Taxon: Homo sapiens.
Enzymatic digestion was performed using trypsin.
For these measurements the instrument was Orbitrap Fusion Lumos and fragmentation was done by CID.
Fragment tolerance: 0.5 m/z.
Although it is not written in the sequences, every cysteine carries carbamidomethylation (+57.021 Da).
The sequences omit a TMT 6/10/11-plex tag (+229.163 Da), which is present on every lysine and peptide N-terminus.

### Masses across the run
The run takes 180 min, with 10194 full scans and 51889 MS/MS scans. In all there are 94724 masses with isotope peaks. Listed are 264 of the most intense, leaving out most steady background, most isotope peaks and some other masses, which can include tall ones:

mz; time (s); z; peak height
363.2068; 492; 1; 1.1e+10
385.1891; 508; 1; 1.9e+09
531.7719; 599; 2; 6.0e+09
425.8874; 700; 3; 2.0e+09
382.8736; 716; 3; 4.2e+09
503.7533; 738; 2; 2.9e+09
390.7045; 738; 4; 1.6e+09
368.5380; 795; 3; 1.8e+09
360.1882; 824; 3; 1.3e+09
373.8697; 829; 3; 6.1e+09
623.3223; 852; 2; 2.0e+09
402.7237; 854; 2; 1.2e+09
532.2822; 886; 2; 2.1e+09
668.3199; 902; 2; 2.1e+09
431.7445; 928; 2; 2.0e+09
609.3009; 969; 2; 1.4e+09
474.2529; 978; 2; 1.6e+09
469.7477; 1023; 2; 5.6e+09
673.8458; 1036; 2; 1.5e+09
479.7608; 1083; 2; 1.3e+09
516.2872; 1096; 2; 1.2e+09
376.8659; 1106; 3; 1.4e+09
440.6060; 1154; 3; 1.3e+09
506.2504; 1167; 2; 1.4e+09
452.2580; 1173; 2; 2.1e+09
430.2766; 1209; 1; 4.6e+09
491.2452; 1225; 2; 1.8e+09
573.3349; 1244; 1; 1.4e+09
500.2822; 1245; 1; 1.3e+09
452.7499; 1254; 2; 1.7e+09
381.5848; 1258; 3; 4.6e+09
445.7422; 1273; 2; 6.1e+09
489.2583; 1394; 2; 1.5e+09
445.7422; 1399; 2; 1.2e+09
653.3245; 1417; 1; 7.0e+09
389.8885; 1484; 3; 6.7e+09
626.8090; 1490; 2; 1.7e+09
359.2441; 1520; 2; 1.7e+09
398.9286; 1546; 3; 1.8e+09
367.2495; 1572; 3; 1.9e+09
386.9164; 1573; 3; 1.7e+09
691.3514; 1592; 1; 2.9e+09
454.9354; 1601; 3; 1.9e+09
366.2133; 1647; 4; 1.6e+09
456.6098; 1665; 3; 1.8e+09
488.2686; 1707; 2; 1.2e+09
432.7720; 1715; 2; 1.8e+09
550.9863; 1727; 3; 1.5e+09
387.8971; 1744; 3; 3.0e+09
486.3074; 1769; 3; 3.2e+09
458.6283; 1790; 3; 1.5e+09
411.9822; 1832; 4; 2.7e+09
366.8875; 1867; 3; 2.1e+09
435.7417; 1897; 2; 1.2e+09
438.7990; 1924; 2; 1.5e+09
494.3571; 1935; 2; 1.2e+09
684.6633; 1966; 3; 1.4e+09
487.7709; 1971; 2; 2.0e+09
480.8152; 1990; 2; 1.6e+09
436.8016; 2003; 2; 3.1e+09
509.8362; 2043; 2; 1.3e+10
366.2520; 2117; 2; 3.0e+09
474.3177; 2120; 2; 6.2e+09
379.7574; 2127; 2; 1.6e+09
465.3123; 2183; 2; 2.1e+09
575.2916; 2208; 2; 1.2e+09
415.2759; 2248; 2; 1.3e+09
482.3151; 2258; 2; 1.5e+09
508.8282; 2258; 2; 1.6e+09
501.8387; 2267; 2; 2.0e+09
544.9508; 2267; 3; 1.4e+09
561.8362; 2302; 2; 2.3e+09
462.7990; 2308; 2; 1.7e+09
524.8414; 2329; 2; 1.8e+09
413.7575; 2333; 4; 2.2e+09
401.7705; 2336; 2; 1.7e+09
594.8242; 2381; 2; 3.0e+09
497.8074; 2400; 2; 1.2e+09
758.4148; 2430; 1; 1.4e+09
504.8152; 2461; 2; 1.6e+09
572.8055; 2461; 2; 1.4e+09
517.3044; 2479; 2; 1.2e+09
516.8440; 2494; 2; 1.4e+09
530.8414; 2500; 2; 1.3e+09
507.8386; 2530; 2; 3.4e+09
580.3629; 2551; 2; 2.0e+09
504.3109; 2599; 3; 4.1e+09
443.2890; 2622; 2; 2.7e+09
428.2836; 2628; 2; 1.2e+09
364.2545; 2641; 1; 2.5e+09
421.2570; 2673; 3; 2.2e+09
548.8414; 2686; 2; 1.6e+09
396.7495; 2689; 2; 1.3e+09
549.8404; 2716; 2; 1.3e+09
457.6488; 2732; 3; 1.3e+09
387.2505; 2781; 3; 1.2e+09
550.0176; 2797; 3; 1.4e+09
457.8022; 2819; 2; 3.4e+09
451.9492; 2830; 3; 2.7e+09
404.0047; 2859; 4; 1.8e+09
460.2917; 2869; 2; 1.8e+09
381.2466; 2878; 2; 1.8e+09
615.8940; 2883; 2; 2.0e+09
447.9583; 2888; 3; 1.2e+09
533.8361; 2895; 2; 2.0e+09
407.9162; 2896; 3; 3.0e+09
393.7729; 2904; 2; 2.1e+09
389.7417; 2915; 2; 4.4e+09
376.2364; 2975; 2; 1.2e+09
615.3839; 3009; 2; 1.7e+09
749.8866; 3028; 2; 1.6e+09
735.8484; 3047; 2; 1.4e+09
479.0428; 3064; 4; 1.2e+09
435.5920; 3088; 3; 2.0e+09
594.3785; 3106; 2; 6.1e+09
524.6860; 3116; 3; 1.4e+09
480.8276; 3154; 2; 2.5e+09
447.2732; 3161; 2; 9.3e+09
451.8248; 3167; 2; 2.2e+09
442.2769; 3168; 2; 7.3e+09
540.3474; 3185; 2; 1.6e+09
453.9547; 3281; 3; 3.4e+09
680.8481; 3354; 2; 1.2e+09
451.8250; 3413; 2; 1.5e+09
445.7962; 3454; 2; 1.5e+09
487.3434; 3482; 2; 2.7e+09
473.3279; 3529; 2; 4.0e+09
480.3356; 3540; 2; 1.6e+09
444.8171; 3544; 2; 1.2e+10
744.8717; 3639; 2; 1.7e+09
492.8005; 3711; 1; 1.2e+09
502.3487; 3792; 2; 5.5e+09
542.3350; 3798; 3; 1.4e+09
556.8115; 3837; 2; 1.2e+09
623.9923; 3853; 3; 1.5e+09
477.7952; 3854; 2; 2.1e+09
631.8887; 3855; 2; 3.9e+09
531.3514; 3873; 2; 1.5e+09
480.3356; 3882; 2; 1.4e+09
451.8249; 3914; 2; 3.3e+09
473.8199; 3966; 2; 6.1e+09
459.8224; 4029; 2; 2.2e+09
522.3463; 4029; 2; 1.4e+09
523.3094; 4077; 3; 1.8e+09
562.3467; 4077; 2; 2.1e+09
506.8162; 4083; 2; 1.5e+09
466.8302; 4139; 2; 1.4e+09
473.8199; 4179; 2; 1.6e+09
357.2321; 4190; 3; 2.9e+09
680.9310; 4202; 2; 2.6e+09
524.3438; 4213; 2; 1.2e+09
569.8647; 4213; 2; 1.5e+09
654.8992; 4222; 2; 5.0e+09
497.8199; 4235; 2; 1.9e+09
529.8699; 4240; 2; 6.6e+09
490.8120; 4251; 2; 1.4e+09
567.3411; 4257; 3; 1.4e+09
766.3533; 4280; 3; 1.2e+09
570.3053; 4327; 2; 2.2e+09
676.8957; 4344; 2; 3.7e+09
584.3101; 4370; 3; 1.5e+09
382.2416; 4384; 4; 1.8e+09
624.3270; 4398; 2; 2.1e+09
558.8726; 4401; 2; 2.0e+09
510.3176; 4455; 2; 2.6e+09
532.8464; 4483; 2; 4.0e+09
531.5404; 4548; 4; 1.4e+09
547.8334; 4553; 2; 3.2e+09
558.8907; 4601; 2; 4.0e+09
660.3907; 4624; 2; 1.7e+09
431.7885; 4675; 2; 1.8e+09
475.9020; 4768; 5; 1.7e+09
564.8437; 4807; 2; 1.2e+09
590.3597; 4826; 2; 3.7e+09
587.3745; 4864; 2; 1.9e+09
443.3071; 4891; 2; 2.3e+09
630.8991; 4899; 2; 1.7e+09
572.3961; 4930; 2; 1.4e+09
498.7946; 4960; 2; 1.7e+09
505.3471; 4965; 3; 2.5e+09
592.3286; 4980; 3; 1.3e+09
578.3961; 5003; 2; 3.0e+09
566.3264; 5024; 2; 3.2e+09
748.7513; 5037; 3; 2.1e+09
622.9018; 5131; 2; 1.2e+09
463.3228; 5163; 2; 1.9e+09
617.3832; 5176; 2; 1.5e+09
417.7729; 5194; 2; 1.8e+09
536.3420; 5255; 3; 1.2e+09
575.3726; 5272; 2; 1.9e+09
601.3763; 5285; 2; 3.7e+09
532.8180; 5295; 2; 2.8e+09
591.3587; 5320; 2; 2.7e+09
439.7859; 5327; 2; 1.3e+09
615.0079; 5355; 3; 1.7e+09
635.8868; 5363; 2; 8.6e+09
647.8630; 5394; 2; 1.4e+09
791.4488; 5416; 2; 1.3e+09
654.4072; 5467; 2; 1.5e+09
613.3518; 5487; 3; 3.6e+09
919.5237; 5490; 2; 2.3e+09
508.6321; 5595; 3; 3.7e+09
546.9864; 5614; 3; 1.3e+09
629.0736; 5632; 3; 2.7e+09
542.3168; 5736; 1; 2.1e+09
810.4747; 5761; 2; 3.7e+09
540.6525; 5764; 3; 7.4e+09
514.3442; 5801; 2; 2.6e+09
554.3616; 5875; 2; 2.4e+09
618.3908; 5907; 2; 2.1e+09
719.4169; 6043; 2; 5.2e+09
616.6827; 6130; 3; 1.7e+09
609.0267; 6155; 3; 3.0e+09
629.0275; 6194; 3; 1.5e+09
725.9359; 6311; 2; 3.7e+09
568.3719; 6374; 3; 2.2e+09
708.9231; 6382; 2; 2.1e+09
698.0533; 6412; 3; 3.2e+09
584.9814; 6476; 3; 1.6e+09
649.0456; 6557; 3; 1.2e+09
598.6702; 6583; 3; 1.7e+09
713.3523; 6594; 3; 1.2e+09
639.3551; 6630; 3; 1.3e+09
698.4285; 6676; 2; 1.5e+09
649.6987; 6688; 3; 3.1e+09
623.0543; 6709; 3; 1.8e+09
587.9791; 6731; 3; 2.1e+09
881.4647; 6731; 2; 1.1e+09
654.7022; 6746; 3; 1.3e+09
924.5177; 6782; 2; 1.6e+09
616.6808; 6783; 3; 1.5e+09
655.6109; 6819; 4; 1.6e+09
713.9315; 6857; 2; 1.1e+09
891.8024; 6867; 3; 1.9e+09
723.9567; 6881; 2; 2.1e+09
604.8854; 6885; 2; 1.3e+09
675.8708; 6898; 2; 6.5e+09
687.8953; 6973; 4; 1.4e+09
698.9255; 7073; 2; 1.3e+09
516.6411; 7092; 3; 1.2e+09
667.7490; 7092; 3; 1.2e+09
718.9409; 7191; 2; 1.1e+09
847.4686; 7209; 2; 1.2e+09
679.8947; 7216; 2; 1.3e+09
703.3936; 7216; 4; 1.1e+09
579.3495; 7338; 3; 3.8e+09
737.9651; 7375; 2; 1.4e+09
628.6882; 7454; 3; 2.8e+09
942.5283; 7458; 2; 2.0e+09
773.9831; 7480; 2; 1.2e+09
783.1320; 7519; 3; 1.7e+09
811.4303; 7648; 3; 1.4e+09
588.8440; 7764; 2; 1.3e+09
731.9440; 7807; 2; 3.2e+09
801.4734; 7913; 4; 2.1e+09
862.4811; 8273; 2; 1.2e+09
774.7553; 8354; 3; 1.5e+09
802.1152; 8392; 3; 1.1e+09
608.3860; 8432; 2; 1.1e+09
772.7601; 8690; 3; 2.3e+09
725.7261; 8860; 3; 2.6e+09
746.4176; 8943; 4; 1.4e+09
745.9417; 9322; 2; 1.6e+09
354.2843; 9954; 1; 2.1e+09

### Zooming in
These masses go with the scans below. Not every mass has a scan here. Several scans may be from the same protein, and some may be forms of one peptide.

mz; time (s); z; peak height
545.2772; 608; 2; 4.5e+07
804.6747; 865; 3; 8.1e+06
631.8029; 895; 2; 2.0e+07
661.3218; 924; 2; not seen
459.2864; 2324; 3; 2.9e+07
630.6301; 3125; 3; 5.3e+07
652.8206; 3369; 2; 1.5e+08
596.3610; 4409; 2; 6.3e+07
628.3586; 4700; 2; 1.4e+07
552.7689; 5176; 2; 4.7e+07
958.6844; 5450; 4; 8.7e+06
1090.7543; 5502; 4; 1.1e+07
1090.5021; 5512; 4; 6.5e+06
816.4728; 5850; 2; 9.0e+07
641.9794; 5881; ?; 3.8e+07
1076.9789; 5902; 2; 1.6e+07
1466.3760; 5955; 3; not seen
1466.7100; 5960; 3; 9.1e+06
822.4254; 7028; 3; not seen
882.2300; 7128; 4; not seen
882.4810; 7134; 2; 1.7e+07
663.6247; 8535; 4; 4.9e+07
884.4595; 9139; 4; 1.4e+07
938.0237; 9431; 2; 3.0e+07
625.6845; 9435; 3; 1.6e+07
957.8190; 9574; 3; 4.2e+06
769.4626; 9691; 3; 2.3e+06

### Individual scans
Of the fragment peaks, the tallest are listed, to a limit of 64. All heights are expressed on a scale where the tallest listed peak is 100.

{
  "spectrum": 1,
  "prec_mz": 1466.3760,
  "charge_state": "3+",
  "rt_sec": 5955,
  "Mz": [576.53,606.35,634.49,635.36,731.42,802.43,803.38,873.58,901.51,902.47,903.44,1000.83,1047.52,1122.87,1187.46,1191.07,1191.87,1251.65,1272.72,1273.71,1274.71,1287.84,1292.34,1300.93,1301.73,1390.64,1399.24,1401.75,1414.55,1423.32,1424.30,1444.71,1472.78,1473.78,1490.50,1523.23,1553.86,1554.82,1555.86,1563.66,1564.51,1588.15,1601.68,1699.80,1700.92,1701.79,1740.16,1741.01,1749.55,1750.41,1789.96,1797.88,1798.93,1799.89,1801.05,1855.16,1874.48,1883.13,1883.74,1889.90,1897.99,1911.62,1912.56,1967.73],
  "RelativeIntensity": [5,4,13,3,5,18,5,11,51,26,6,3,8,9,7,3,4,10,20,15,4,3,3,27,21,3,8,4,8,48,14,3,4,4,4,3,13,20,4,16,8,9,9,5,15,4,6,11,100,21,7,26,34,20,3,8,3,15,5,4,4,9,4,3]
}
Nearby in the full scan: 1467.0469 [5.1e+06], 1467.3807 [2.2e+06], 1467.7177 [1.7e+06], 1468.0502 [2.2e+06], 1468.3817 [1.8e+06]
First choice: STSEPAVPPEEAEPHTEPEEQVPVEAEPQNIEDEAK, probability 90%
From: Aspartyl/asparaginyl beta-hydroxylase (ASPH, Q12797)
Ion assignments: y3 (576.53), y7 (1047.52), y9 (1272.72), y10 (1401.75), y11 (1472.78), y12 (1601.68), y13 (1700.92), y14 (1797.88), b4 (634.49), b5 (731.42), b6 (802.43), b7 (901.51), b13 (1553.86), b19++ (1122.87), b22++ (1300.93), b27++ (1563.66), b33++ (1911.62), a4 (606.35), a7 (873.58), b4 iso1 (635.36), b6 iso1 (803.38), b7 iso1 (902.47), y9 iso1 (1273.71), y11 iso1 (1473.78), y13 iso1 (1701.79)

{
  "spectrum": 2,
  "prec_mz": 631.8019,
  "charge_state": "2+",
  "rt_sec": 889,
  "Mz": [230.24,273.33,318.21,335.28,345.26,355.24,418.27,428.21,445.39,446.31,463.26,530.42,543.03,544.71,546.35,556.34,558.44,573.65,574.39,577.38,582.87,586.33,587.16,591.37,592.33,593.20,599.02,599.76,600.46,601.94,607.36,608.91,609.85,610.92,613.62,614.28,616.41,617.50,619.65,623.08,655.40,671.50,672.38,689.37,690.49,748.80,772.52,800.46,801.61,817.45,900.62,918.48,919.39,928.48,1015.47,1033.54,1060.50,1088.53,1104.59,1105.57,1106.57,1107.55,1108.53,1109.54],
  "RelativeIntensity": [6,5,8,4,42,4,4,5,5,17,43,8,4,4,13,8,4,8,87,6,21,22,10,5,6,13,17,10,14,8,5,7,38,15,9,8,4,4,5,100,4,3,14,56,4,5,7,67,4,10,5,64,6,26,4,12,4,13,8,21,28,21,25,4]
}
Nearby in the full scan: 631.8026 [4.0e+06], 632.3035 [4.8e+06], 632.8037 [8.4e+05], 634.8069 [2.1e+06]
First choice: DTQPEQCR, probability 99%
From: Specifically androgen-regulated gene protein (SARG, Q9BW04)
Ion assignments: y2 (335.28), y3 (463.26), y4 (592.33), y5 (689.37), y6 (817.45), y7 (918.48), b1 (345.26), b2 (446.31), b3 (574.39), b4 (671.50), b5 (800.46), b6 (928.48), b7 (1088.53), y2-NH3 (318.21), y5-NH3 (672.38), b2-H2O (428.21), b3-H2O (556.34), a2 (418.27), a3 (546.35), a5 (772.52), a7 (1060.50), prec-H2O++ (623.08), y5 iso1 (690.49), b5 iso1 (801.61), y7 iso1 (919.39)

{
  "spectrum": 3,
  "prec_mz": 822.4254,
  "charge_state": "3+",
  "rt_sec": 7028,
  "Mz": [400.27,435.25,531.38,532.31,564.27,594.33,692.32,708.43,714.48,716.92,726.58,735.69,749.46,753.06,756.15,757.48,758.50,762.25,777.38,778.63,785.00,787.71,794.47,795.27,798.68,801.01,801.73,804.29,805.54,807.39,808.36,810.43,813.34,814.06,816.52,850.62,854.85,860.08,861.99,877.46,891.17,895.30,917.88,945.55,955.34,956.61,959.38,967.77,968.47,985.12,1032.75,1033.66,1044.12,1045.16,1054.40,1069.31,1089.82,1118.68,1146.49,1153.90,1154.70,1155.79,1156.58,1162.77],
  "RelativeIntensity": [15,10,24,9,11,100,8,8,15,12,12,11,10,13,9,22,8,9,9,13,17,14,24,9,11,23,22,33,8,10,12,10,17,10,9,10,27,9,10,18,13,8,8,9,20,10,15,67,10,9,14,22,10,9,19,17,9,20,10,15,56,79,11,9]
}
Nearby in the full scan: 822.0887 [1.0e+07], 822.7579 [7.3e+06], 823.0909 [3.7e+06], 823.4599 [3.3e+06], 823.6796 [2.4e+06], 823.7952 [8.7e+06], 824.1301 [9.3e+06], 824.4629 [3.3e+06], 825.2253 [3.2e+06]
First choice: GLMPEFQFGTYSESERK at M+1, probability 99%
From: Lipid scramblase CLPTM1L (CLPTM1L, Q96KA5)
Ion assignments: y5 (877.46), y10++ (716.92), y12++ (854.85), y14++ (967.77), y16++ (1089.82), b2 (400.27), b3 (531.38), b5 (757.48), b12++ (794.47), b5 iso1 (758.50)

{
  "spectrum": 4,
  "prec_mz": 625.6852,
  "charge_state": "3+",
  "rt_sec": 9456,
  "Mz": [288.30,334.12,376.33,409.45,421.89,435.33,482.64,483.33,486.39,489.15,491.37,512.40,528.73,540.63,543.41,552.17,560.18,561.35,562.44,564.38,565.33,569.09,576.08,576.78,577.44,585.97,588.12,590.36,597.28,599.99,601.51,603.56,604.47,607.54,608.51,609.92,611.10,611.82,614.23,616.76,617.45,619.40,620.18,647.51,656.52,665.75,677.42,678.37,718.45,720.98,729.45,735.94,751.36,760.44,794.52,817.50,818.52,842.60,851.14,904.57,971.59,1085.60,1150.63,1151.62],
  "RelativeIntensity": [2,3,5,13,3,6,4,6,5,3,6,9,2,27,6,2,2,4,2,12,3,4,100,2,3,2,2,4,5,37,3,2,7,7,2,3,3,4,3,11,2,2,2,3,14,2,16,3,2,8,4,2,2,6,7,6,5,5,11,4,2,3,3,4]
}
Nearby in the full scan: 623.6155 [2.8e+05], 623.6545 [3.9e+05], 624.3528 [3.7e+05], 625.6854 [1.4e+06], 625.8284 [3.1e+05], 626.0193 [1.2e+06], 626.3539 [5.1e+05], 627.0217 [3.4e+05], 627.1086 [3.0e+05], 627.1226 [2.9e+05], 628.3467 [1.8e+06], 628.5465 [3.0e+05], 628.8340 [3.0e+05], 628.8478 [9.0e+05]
First choice: LEEQLENLIEFIR, probability 90%
From: Phosphomevalonate kinase (PMVK, Q15126)
Ion assignments: y2 (288.30), y3 (435.33), y4 (564.38), y5 (677.42), y7 (904.57), b3 (601.51), b4 (729.45), b5 (842.60), b6 (971.59), b6++ (486.39), b7 (1085.60), b7++ (543.41), b8++ (599.99), b9++ (656.52), b10++ (720.98), b11++ (794.52), b12++ (851.14), y4 iso1 (565.33), y5 iso1 (678.37)

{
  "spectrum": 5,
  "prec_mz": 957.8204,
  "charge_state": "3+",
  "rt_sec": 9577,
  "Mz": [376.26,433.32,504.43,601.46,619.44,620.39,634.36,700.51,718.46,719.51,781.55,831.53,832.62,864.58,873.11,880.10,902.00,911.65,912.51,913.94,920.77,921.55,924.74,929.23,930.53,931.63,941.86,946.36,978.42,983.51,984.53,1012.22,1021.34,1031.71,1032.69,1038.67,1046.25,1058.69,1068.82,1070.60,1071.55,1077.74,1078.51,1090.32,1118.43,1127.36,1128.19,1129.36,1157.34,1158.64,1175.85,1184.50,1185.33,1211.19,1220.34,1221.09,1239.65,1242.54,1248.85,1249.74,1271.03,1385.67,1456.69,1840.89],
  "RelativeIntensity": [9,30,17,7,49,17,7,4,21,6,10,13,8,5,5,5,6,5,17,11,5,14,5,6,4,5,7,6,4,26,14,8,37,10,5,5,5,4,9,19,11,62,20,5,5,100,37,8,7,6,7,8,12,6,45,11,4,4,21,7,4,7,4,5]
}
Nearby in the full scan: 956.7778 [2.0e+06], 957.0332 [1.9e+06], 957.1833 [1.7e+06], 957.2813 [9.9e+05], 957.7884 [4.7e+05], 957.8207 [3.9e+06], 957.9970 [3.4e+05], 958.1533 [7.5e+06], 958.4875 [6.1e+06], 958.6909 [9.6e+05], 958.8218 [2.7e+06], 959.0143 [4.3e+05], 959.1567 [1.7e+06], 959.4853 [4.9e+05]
First choice: WAFFMASGPCLDDIAELVDAGK, probability 99%
From: NAD(P)H oxidoreductase RTN4IP1, mitochondrial (RTN4IP1, Q8WWV3)
Ion assignments: y1 (376.26), y2 (433.32), y3 (504.43), y4 (619.44), y5 (718.46), y6 (831.53), y8 (1031.71), y14++ (873.11), y18++ (1046.25), b3 (634.36), b4 (781.55), b5 (912.51), b6 (983.51), b7 (1070.60), b14 (1840.89), b16++ (1021.34), b17++ (1077.74), b18++ (1127.36), b20++ (1220.34), b21++ (1248.85), y4-H2O (601.46), y5-H2O (700.51), b16-H2O++ (1012.22), b17-H2O++ (1068.82), b20-H2O++ (1211.19), b21-H2O++ (1239.65), y4 iso1 (620.39), y5 iso1 (719.51), y6 iso1 (832.62), b6 iso1 (984.53), y8 iso1 (1032.69), b7 iso1 (1071.55)

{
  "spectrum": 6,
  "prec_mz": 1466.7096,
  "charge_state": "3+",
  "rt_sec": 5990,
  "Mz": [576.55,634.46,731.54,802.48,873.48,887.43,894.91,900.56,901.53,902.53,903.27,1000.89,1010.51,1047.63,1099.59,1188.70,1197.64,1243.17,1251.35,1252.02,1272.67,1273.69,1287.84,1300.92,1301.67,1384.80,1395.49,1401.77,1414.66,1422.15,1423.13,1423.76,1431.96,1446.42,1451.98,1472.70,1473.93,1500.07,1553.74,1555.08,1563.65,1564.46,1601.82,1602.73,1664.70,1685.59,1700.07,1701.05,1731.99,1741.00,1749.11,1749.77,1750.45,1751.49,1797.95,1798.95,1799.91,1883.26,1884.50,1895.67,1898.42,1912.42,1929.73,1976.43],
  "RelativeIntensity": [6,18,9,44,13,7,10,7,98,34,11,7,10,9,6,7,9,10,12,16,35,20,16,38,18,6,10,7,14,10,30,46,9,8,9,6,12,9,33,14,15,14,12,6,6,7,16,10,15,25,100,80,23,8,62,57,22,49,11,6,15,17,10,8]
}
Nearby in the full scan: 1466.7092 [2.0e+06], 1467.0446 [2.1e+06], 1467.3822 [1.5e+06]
First choice: STSEPAVPPEEAEPHTEPEEQVPVEAEPQNIEDEAK at M+1, probability 50%; or STSEPAVPPEEAEPHTEPEEQ(deam)VPVEAEPQNIEDEAK, probability 25%
From: Aspartyl/asparaginyl beta-hydroxylase (ASPH, Q12797), if the peptide is right
Ion assignments for the leading candidate: y3 (576.55), y7 (1047.63), y9 (1272.67), y10 (1401.77), y11 (1472.70), y12 (1601.82), y14 (1797.95), y23++ (1423.13), y29++ (1749.11), b4 (634.46), b5 (731.54), b6 (802.48), b7 (901.53), b13 (1553.74), b21++ (1251.35), b22++ (1300.92), b27++ (1563.65), y10-NH3 (1384.80), b7 iso1 (902.53), y9 iso1 (1273.69), y12 iso1 (1602.73), y14 iso1 (1798.95)

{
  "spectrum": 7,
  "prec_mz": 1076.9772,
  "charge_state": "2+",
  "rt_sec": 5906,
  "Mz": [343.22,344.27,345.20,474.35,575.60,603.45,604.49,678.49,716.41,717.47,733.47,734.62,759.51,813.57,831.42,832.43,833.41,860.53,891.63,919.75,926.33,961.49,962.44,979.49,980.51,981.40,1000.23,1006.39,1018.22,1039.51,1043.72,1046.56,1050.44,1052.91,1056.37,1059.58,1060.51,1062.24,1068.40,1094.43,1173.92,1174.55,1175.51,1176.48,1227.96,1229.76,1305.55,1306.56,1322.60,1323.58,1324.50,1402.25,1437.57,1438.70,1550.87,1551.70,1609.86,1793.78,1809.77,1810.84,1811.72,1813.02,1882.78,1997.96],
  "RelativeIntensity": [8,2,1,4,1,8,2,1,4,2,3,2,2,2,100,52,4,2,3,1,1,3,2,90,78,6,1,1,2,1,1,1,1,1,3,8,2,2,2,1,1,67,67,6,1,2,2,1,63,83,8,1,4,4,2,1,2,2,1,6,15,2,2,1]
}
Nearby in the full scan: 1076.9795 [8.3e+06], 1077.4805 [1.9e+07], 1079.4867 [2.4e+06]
First choice: DEELDPMDPSSYSDAPR, probability 99%
From: Polyglutamine-binding protein 1 (PQBP1, O60828)
Ion assignments: y3 (343.22), y9 (979.49), y12 (1322.60), y13 (1437.57), b2 (474.35), b3 (603.45), b4 (716.41), b5 (831.42), b7 (1059.58), b8 (1174.55), b14 (1810.84), y9-H2O (961.49), y12-NH3 (1305.55), b3 iso1 (604.49), b4 iso1 (717.47), b5 iso1 (832.43), b7 iso1 (1060.51), y12-NH3 iso1 (1306.56), y13 iso1 (1438.70)

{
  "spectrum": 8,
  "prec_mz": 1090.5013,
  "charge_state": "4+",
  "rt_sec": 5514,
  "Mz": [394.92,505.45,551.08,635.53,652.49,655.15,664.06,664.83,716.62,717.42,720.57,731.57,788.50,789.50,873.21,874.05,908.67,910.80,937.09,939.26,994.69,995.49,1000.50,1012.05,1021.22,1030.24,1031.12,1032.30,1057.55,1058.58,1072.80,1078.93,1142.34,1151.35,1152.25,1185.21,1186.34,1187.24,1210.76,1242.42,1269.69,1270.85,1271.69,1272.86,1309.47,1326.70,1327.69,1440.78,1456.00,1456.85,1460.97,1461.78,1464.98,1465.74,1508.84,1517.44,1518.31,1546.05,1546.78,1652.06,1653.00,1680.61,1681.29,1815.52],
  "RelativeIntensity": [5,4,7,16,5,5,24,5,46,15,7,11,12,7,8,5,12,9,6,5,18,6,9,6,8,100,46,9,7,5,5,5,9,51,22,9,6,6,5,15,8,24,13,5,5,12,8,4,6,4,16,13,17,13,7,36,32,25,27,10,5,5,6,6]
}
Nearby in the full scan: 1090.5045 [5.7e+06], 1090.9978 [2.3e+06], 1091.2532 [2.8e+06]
First choice: EELRGGGGDMAEPSEAGDAPPDDGPPGELGPDGPDGPEEK, probability 90%
From: U1 small nuclear ribonucleoprotein 70 kDa (SNRNP70, P08621)
Ion assignments: y2 (505.45), y4 (731.57), y5 (788.50), y5++ (394.92), y7 (1000.50), y8 (1057.55), y10 (1269.69), y10++ (635.53), y11 (1326.70), y11++ (664.06), y12++ (720.57), y16++ (910.80), y17++ (939.26), y21++ (1151.35), y28++ (1464.98), b9++ (551.08), b12++ (716.62), b15++ (873.21), b16++ (908.67), b17++ (937.09), b18++ (994.69), b19++ (1030.24), b20++ (1078.93), b23++ (1242.42), b24++ (1270.85), b28++ (1460.97), b29++ (1517.44), b30++ (1546.05), b32++ (1652.06), b33++ (1680.61), y21-H2O++ (1142.34), y5 iso1 (789.50), y8 iso1 (1058.58), y11 iso1 (1327.69)

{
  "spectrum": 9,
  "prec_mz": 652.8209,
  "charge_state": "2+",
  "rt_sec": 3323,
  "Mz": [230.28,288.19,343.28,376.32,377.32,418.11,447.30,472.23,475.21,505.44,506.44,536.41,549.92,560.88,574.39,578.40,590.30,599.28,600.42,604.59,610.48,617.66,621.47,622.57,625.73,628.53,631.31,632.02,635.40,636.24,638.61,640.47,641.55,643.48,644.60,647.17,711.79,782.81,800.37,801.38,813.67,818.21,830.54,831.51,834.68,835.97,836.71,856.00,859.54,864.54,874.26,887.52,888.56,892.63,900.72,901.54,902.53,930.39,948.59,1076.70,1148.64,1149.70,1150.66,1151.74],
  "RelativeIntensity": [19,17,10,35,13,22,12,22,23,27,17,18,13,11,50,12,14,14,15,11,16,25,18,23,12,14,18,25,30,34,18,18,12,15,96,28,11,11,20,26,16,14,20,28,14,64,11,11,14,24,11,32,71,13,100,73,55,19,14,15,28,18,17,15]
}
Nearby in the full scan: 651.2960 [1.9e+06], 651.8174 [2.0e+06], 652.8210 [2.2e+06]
First choice: no reliable match

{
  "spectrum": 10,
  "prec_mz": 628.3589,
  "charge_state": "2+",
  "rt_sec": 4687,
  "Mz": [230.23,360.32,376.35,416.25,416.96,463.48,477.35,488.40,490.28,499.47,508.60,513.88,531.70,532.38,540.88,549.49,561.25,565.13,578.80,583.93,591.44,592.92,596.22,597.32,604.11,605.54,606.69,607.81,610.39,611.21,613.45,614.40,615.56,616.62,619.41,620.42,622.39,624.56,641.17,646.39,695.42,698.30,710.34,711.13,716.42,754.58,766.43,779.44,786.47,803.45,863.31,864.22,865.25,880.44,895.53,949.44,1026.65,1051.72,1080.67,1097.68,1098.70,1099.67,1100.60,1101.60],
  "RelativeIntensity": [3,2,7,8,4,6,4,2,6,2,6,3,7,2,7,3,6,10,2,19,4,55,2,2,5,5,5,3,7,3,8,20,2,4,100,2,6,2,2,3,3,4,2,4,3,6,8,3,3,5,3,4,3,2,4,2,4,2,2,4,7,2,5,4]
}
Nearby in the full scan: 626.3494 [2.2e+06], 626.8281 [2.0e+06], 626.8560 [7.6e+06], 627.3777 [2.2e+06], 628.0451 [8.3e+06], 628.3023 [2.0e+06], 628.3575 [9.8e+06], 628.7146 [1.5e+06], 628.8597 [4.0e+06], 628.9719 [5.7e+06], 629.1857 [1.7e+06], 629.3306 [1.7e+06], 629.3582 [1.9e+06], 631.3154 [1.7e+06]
First choice: MEAAFTK, probability 95%
From: Calmodulin-regulated spectrin-associated protein 2 (CAMSAP2, Q08AD1)
Ion assignments: y1 (376.35), y2 (477.35), y3 (624.56), y4 (695.42), y5 (766.43), y6 (895.53), b2 (490.28), b3 (561.25), b5 (779.44), b6 (880.44), b4-H2O (614.40), prec-H2O++ (619.41), b4-H2O iso1 (615.56)

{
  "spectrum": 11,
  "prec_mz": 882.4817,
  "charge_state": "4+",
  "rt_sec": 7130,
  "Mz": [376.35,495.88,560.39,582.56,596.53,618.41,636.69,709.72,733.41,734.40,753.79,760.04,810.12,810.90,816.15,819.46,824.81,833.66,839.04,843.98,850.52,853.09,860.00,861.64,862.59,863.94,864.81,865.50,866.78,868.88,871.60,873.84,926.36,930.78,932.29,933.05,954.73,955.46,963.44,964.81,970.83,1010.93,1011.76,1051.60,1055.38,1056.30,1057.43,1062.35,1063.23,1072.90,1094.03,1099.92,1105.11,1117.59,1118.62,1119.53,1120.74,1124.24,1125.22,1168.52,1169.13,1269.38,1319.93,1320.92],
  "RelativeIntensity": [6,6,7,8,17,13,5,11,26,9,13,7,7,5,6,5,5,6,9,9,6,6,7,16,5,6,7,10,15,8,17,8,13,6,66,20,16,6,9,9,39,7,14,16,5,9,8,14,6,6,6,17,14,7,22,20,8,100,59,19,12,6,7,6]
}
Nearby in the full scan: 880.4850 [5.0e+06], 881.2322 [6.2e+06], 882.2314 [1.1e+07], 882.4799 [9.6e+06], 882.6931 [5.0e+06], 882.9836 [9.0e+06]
First choice: LCDDTKPETFNQLWTVEEQKK at M+1, probability 95%
From: ZZ-type zinc finger-containing protein 3 (ZZZ3, Q8IYH5)
Ion assignments: y1 (376.35), y3 (861.64), y4++ (495.88), y5++ (560.39), y7 (1319.93), y8++ (753.79), y9++ (810.12), y13++ (1055.38), y15++ (1168.52), y17+++ (932.29), b3 (618.41), b4 (733.41), b6++ (596.53), b8++ (709.72), b9++ (760.04), b10++ (833.66), b12++ (954.73), b4 iso1 (734.40), y3 iso1 (862.59), y7 iso1 (1320.92)

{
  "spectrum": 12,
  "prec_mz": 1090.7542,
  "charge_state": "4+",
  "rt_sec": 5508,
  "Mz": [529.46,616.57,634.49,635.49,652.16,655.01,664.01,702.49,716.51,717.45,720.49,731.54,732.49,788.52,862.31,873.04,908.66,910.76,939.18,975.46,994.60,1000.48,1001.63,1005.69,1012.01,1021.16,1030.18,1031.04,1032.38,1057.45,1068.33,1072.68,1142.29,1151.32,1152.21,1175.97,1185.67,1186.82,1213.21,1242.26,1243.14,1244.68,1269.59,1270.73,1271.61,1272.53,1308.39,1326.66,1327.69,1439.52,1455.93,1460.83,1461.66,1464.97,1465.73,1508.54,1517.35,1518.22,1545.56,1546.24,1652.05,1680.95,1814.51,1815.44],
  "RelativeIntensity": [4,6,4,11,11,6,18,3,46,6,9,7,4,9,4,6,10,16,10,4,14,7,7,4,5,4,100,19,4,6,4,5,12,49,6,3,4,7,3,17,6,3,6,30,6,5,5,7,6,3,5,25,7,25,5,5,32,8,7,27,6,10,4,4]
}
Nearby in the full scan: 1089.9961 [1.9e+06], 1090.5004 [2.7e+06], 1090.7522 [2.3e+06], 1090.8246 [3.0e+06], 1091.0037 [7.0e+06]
First choice: EELRGGGGDMAEPSEAGDAPPDDGPPGELGPDGPDGPEEK at M+1, probability 90%
From: U1 small nuclear ribonucleoprotein 70 kDa (SNRNP70, P08621)
Ion assignments: y3 (634.49), y4 (731.54), y5 (788.52), y7 (1000.48), y8 (1057.45), y8++ (529.46), y10 (1269.59), y10++ (635.49), y11 (1326.66), y11++ (664.01), y12++ (720.49), y16++ (910.76), y17++ (939.18), y21++ (1151.32), y22++ (1186.82), y25++ (1308.39), y28++ (1464.97), b11++ (652.16), b12++ (716.51), b15++ (873.04), b16++ (908.66), b18++ (994.60), b19++ (1030.18), b23++ (1242.26), b24++ (1270.73), b28++ (1460.83), b29++ (1517.35), b32++ (1652.05), y21-H2O++ (1142.29), y4 iso1 (732.49), y11 iso1 (1327.69)

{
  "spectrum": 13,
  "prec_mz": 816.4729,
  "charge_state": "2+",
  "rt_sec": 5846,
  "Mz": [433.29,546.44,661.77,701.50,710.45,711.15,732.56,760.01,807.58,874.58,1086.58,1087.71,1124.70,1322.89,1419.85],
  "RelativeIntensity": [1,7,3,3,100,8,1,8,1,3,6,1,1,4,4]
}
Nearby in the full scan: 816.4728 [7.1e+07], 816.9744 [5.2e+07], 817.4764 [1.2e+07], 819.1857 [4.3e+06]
First choice: none found

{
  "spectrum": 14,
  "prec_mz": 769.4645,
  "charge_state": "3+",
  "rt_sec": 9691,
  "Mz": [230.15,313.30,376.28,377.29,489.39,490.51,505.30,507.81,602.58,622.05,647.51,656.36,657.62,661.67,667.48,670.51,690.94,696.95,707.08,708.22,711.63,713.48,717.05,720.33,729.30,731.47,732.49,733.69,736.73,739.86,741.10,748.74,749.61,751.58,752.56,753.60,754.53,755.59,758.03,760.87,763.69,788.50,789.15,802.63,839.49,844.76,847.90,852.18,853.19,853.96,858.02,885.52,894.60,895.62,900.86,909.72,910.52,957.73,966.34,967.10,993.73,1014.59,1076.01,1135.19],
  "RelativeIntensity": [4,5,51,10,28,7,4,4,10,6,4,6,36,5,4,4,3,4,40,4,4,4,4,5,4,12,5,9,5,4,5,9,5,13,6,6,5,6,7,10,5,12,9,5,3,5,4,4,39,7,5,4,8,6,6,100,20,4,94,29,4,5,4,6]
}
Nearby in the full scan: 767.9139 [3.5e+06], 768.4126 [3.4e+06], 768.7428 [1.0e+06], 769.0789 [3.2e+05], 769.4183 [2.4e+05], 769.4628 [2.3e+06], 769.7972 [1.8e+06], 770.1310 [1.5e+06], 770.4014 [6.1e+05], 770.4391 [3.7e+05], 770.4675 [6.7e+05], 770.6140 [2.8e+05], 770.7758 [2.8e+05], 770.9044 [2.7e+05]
First choice: GIIPYAGIDLAVYELLK, probability 90%
From: Mitochondrial adenyl nucleotide antiporter SLC25A24 (SLC25A24, Q6NUK1)
Ion assignments: y1 (376.28), y2 (489.39), y3 (602.58), y4 (731.47), y5 (894.60), y6 (993.73), b8 (1014.59), b8++ (507.81), b10++ (622.05), b11++ (657.62), b12++ (707.08), b13++ (788.50), b14++ (853.19), b15++ (909.72), b16++ (966.34), y4-H2O (713.48), y1 iso1 (377.29), y2 iso1 (490.51), y4 iso1 (732.49)

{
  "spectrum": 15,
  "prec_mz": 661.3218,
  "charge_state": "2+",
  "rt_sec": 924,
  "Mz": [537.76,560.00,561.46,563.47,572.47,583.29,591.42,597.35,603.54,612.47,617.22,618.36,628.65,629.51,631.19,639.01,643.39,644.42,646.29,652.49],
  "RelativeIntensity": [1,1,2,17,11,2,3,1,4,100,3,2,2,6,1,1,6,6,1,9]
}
First choice: unassigned

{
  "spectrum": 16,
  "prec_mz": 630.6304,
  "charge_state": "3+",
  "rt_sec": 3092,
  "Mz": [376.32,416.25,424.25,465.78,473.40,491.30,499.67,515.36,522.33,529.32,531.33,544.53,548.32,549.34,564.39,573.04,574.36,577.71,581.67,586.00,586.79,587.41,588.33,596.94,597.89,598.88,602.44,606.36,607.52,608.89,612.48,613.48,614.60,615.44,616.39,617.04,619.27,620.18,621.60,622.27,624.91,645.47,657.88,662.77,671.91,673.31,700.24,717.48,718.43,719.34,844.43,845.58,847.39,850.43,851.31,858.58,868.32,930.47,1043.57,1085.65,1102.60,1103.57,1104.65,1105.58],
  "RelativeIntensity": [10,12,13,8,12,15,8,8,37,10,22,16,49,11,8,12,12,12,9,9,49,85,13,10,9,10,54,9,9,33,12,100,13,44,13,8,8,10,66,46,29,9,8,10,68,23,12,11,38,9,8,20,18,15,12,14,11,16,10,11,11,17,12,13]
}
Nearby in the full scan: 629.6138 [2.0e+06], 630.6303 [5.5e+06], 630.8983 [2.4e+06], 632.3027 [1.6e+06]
First choice: GGGGGQDN(deam)GLEGLGNDSR, probability 85%; or GGGGGQ(deam)DNGLEGLGNDSR, probability 5%
From: U1 small nuclear ribonucleoprotein 70 kDa (SNRNP70, P08621)
Ion assignments for the leading candidate: y4 (491.30), y5 (548.32), y7 (718.43), y8 (847.39), b5 (515.36), b9 (930.47), b9++ (465.78), b10 (1043.57), b10++ (522.33), b11++ (586.79), b12++ (615.44), b13++ (671.91), b17++ (858.58), y5 iso1 (549.34), y7 iso1 (719.34)

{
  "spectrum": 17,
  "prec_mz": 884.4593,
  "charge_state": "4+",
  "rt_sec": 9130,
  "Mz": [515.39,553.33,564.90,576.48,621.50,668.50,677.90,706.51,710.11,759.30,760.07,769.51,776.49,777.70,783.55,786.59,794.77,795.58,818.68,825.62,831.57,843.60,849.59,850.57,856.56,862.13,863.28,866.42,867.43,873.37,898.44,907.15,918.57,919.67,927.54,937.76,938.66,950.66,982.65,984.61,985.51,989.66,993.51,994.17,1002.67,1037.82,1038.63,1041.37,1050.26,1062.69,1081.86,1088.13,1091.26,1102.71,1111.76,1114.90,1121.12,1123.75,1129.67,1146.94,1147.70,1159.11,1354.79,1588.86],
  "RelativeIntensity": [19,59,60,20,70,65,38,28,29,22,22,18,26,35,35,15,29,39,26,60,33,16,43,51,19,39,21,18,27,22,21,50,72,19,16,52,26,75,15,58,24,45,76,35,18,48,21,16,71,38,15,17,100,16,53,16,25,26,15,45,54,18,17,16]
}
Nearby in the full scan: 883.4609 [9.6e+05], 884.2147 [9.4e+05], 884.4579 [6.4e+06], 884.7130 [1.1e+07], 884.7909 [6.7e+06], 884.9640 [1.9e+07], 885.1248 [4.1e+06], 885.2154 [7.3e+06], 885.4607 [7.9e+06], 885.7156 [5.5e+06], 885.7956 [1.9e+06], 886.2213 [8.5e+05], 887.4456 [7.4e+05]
First choice: DSVNPGVMVLLGCGALSSTCGQLASYPLALVR, probability 90%
From: Mitochondrial adenyl nucleotide antiporter SLC25A24 (SLC25A24, Q6NUK1)
Ion assignments: y6 (668.50), y7 (831.57), y8 (918.57), y9 (989.66), y10 (1102.71), y15++ (818.68), y16++ (862.13), y19++ (982.65), y20++ (1062.69), y21++ (1091.26), y22++ (1147.70), b7 (898.44), b11 (1354.79), b13++ (786.59), b16++ (907.15), b17++ (950.66), b18++ (994.17), y5-H2O (553.33), y8 iso1 (919.67)

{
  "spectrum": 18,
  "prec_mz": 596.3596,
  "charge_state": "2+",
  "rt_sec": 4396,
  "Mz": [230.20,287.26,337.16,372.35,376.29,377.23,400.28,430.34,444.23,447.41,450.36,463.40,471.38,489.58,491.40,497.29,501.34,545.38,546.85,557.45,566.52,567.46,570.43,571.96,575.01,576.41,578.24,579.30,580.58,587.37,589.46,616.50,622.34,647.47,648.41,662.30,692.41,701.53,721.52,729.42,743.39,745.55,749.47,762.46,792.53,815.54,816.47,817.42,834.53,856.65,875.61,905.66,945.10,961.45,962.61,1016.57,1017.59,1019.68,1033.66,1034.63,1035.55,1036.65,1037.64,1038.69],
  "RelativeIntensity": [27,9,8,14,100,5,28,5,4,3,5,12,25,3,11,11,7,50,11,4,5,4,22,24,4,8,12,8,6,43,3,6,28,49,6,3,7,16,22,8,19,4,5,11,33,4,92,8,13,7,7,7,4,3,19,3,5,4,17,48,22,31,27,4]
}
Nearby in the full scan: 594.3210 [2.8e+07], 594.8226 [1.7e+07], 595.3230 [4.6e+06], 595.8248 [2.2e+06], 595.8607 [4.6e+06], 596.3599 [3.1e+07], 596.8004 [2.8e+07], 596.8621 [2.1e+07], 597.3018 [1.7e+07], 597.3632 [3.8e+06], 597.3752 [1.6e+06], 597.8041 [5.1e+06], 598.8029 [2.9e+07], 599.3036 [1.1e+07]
First choice: GLAVMDK, probability 90%; or GIAVMDK, probability 10%
From: Aspartyl/asparaginyl beta-hydroxylase (ASPH, Q12797) (or a close relative)
Ion assignments for the leading candidate: y1 (376.29), y2 (491.40), y3 (622.34), y4 (721.52), y5 (792.53), y6 (905.66), b1 (287.26), b2 (400.28), b3 (471.38), b4 (570.43), b5 (701.53), b6 (816.47), a2 (372.35), prec-H2O++ (587.37), y1 iso1 (377.23), b6 iso1 (817.42)

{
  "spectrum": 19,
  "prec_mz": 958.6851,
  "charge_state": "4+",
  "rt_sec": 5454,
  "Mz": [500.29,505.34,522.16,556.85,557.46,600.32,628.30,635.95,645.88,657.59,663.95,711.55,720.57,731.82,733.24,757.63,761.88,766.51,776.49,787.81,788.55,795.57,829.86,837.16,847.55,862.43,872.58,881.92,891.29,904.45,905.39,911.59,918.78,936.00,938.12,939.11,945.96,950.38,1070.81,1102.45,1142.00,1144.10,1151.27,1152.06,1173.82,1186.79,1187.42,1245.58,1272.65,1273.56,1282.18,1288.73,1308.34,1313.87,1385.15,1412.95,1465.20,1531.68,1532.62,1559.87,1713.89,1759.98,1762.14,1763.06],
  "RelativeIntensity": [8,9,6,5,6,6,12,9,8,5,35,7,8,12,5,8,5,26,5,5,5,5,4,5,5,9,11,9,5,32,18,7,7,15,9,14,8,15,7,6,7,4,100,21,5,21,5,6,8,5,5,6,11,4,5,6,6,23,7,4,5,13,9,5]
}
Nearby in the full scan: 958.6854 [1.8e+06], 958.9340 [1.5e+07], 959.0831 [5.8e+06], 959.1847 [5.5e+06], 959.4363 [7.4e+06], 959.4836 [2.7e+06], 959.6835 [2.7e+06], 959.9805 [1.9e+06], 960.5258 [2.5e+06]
Against scan 8, the neutral mass is about 527.26 Da lighter. Shared peaks include that scan's y2, y5, y11++, y12++, y17++ and y21++. Shifted by that mass, divided by the ion's charge: scan 8's b19++ to 766.51 (b15++ here), b30++ to 1282.18 (b26++ here).
First choice: GGGGDMAEPSEAGDAPPDDGPPGELGPDGPDGPEEK, probability 90%
From: U1 small nuclear ribonucleoprotein 70 kDa (SNRNP70, P08621)
Ion assignments: y2 (505.34), y5 (788.55), y11++ (663.95), y12++ (720.57), y17++ (939.11), y20++ (1102.45), y21++ (1151.27), y22++ (1186.79), y24++ (1272.65), y25++ (1308.34), b8 (904.45), b12 (1288.73), b15 (1531.68), b15++ (766.51), b26++ (1282.18), b8 iso1 (905.39), b15 iso1 (1532.62)

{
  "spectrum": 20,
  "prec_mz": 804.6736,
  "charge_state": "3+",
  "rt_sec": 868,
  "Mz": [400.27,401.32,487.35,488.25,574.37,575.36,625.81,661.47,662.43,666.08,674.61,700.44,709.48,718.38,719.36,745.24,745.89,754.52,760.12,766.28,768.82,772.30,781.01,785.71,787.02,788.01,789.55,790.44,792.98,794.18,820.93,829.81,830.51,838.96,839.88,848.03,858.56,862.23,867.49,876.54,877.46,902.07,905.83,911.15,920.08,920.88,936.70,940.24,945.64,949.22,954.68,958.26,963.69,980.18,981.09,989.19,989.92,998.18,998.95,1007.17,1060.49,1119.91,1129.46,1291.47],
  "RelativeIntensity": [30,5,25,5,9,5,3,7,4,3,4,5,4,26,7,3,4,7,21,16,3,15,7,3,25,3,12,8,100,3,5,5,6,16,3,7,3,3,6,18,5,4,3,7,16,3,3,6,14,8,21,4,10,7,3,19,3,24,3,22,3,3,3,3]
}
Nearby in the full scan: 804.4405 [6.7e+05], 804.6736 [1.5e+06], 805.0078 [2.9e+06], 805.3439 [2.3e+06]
First choice: SSGNSS(ph)SSGSGSGSTSAGSSSPGAR, probability 30%; or SSGNSSS(ph)SGSGSGSTSAGSSSPGAR, probability 20%; or SSGNSSSSGS(ph)GSGSTSAGSSSPGAR, probability 15%; or SSGNSSSS(ph)GSGSGSTSAGSSSPGAR, probability 10%
From: Aspartyl/asparaginyl beta-hydroxylase (ASPH, Q12797), if the peptide is right
Ion assignments for the leading candidate: y4 (400.27), y5 (487.35), y6 (574.37), y7 (661.47), y8 (718.38), y9 (789.55), b9 (1060.49), b12 (1291.47), b17++ (848.03), b19++ (920.08), b20++ (963.69), b21++ (1007.17), y8-H2O (700.44), y10-H2O (858.56), b10-H2O (1129.46), b13-H3PO4++ (625.81), b15-H2O++ (760.12), b17-H2O++ (838.96), b20-H2O++ (954.68), b21-H2O++ (998.18), y10 or b18++ (876.54), prec-H3PO4+++ (772.30), y4 iso1 (401.32), y5 iso1 (488.25), y8 iso1 (719.36), y9 iso1 (790.44)

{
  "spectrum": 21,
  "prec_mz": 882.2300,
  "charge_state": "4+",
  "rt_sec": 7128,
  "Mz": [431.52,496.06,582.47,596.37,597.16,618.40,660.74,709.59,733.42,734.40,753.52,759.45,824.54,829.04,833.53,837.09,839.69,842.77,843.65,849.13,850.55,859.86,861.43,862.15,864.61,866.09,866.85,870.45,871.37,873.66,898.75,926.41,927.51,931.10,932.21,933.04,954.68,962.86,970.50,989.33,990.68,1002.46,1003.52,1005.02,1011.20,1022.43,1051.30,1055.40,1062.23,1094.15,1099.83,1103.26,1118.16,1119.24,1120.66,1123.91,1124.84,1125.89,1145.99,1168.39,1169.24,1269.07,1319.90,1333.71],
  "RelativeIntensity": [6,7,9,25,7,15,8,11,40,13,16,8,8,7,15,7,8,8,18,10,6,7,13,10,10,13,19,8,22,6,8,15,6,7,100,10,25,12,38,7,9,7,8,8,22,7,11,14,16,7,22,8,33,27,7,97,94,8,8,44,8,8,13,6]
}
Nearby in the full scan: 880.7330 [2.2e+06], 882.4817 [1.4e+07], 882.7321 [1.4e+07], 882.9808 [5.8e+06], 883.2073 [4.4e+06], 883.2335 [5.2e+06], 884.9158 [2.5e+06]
First choice: LCDDTKPETFNQLWTVEEQKK, probability 99%
From: ZZ-type zinc finger-containing protein 3 (ZZZ3, Q8IYH5)
Ion assignments: y3 (861.43), y3++ (431.52), y4 (990.68), y4++ (496.06), y7 (1319.90), y8++ (753.52), y11++ (931.10), y12++ (1005.02), y13++ (1055.40), y15++ (1168.39), y17+++ (932.21), y18+++ (970.50), y20+++ (1062.23), b3 (618.40), b6++ (596.37), b8++ (709.59), b10++ (833.53), b12++ (954.68), b13++ (1011.20), y3-H2O (843.65), b10-H2O++ (824.54), y2 or b4 (733.42)

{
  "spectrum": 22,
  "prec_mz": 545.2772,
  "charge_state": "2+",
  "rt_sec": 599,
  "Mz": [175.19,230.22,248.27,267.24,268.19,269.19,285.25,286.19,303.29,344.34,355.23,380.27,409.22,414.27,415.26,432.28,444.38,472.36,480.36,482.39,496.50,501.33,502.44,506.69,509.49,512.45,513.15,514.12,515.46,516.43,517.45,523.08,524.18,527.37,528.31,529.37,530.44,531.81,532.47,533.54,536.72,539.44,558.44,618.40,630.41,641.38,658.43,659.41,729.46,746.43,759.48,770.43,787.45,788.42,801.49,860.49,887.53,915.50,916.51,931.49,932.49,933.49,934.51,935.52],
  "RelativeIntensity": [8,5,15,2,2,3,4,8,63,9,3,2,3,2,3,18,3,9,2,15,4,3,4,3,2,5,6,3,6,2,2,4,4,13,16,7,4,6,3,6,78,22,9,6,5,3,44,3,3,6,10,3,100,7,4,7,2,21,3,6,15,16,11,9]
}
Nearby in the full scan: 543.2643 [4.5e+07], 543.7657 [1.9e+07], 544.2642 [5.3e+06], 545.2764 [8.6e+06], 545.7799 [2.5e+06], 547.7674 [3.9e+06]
First choice: NQGEEQR, probability 99%
From: Deoxyribonuclease-2-alpha (DNASE2, O00115)
Ion assignments: y1 (175.19), y2 (303.29), y3 (432.28), y5 (618.40), y6 (746.43), b1 (344.34), b2 (472.36), b3 (529.37), b4 (658.43), b5 (787.45), b6 (915.50), y2-H2O (285.25), y2-NH3 (286.19), y3-H2O (414.27), y3-NH3 (415.26), y6-NH3 (729.46), b3-NH3 (512.45), b4-NH3 (641.38), b5-NH3 (770.43), a2 (444.38), a3 (501.33), a4 (630.41), a5 (759.48), a6 (887.53), prec-H2O++ (536.72), b4 iso1 (659.41), b5 iso1 (788.42), b6 iso1 (916.51)

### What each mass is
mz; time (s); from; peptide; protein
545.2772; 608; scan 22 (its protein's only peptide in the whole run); NQGEEQR; DNASE2 (rests on one peptide)
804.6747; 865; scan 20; SSGNSS(ph)SSGSGSGSTSAGSSSPGAR (only a guess); ASPH, if the peptide is right
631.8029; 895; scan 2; DTQPEQCR; SARG
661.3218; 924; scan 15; no label; -
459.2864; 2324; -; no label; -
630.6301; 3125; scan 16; GGGGGQDN(deam)GLEGLGNDSR (site uncertain); SNRNP70
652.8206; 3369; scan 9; no label; -
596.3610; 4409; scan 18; GLAVMDK; ASPH (or a close relative)
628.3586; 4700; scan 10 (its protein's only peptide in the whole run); MEAAFTK; CAMSAP2 (rests on one peptide)
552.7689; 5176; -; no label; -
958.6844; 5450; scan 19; GGGGDMAEPSEAGDAPPDDGPPGELGPDGPDGPEEK; SNRNP70
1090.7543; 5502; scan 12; EELRGGGGDMAEPSEAGDAPPDDGPPGELGPDGPDGPEEK at M+1; SNRNP70
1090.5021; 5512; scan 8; EELRGGGGDMAEPSEAGDAPPDDGPPGELGPDGPDGPEEK; SNRNP70
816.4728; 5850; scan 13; no label; -
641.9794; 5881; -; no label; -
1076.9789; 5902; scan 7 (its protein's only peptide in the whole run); DEELDPMDPSSYSDAPR; PQBP1 (rests on one peptide)
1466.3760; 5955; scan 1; STSEPAVPPEEAEPHTEPEEQVPVEAEPQNIEDEAK; ASPH
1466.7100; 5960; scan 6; STSEPAVPPEEAEPHTEPEEQVPVEAEPQNIEDEAK at M+1 (only a guess); ASPH, if the peptide is right
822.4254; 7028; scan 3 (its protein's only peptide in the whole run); GLMPEFQFGTYSESERK at M+1; CLPTM1L (rests on one peptide)
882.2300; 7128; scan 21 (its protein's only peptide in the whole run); LCDDTKPETFNQLWTVEEQKK; ZZZ3 (rests on one peptide)
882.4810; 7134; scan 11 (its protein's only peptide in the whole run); LCDDTKPETFNQLWTVEEQKK at M+1; ZZZ3 (rests on one peptide)
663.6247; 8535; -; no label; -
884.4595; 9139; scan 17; DSVNPGVMVLLGCGALSSTCGQLASYPLALVR; SLC25A24
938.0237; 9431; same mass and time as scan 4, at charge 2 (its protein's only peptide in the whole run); LEEQLENLIEFIR; PMVK (rests on one peptide)
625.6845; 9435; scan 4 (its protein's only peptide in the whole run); LEEQLENLIEFIR; PMVK (rests on one peptide)
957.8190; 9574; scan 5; WAFFMASGPCLDDIAELVDAGK; RTN4IP1
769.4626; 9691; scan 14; GIIPYAGIDLAVYELLK; SLC25A24

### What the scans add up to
- Scans 1 and 18: 2 peptides of Aspartyl/asparaginyl beta-hydroxylase (ASPH, Q12797). These scans cover residues 113-148 and 601-607 of its 758 residues. 1 of the peptides could also come from a close relative. Scans 6 and 20 may belong here too.
- Scans 8, 12, 16 and 19: 3 peptides of U1 small nuclear ribonucleoprotein 70 kDa (SNRNP70, P08621). These scans cover residues 307-346 and 394-411 of its 437 residues.
- Scans 14 and 17: 2 peptides of Mitochondrial adenyl nucleotide antiporter SLC25A24 (SLC25A24, Q6NUK1). These scans cover residues 353-369 and 379-410 of its 477 residues.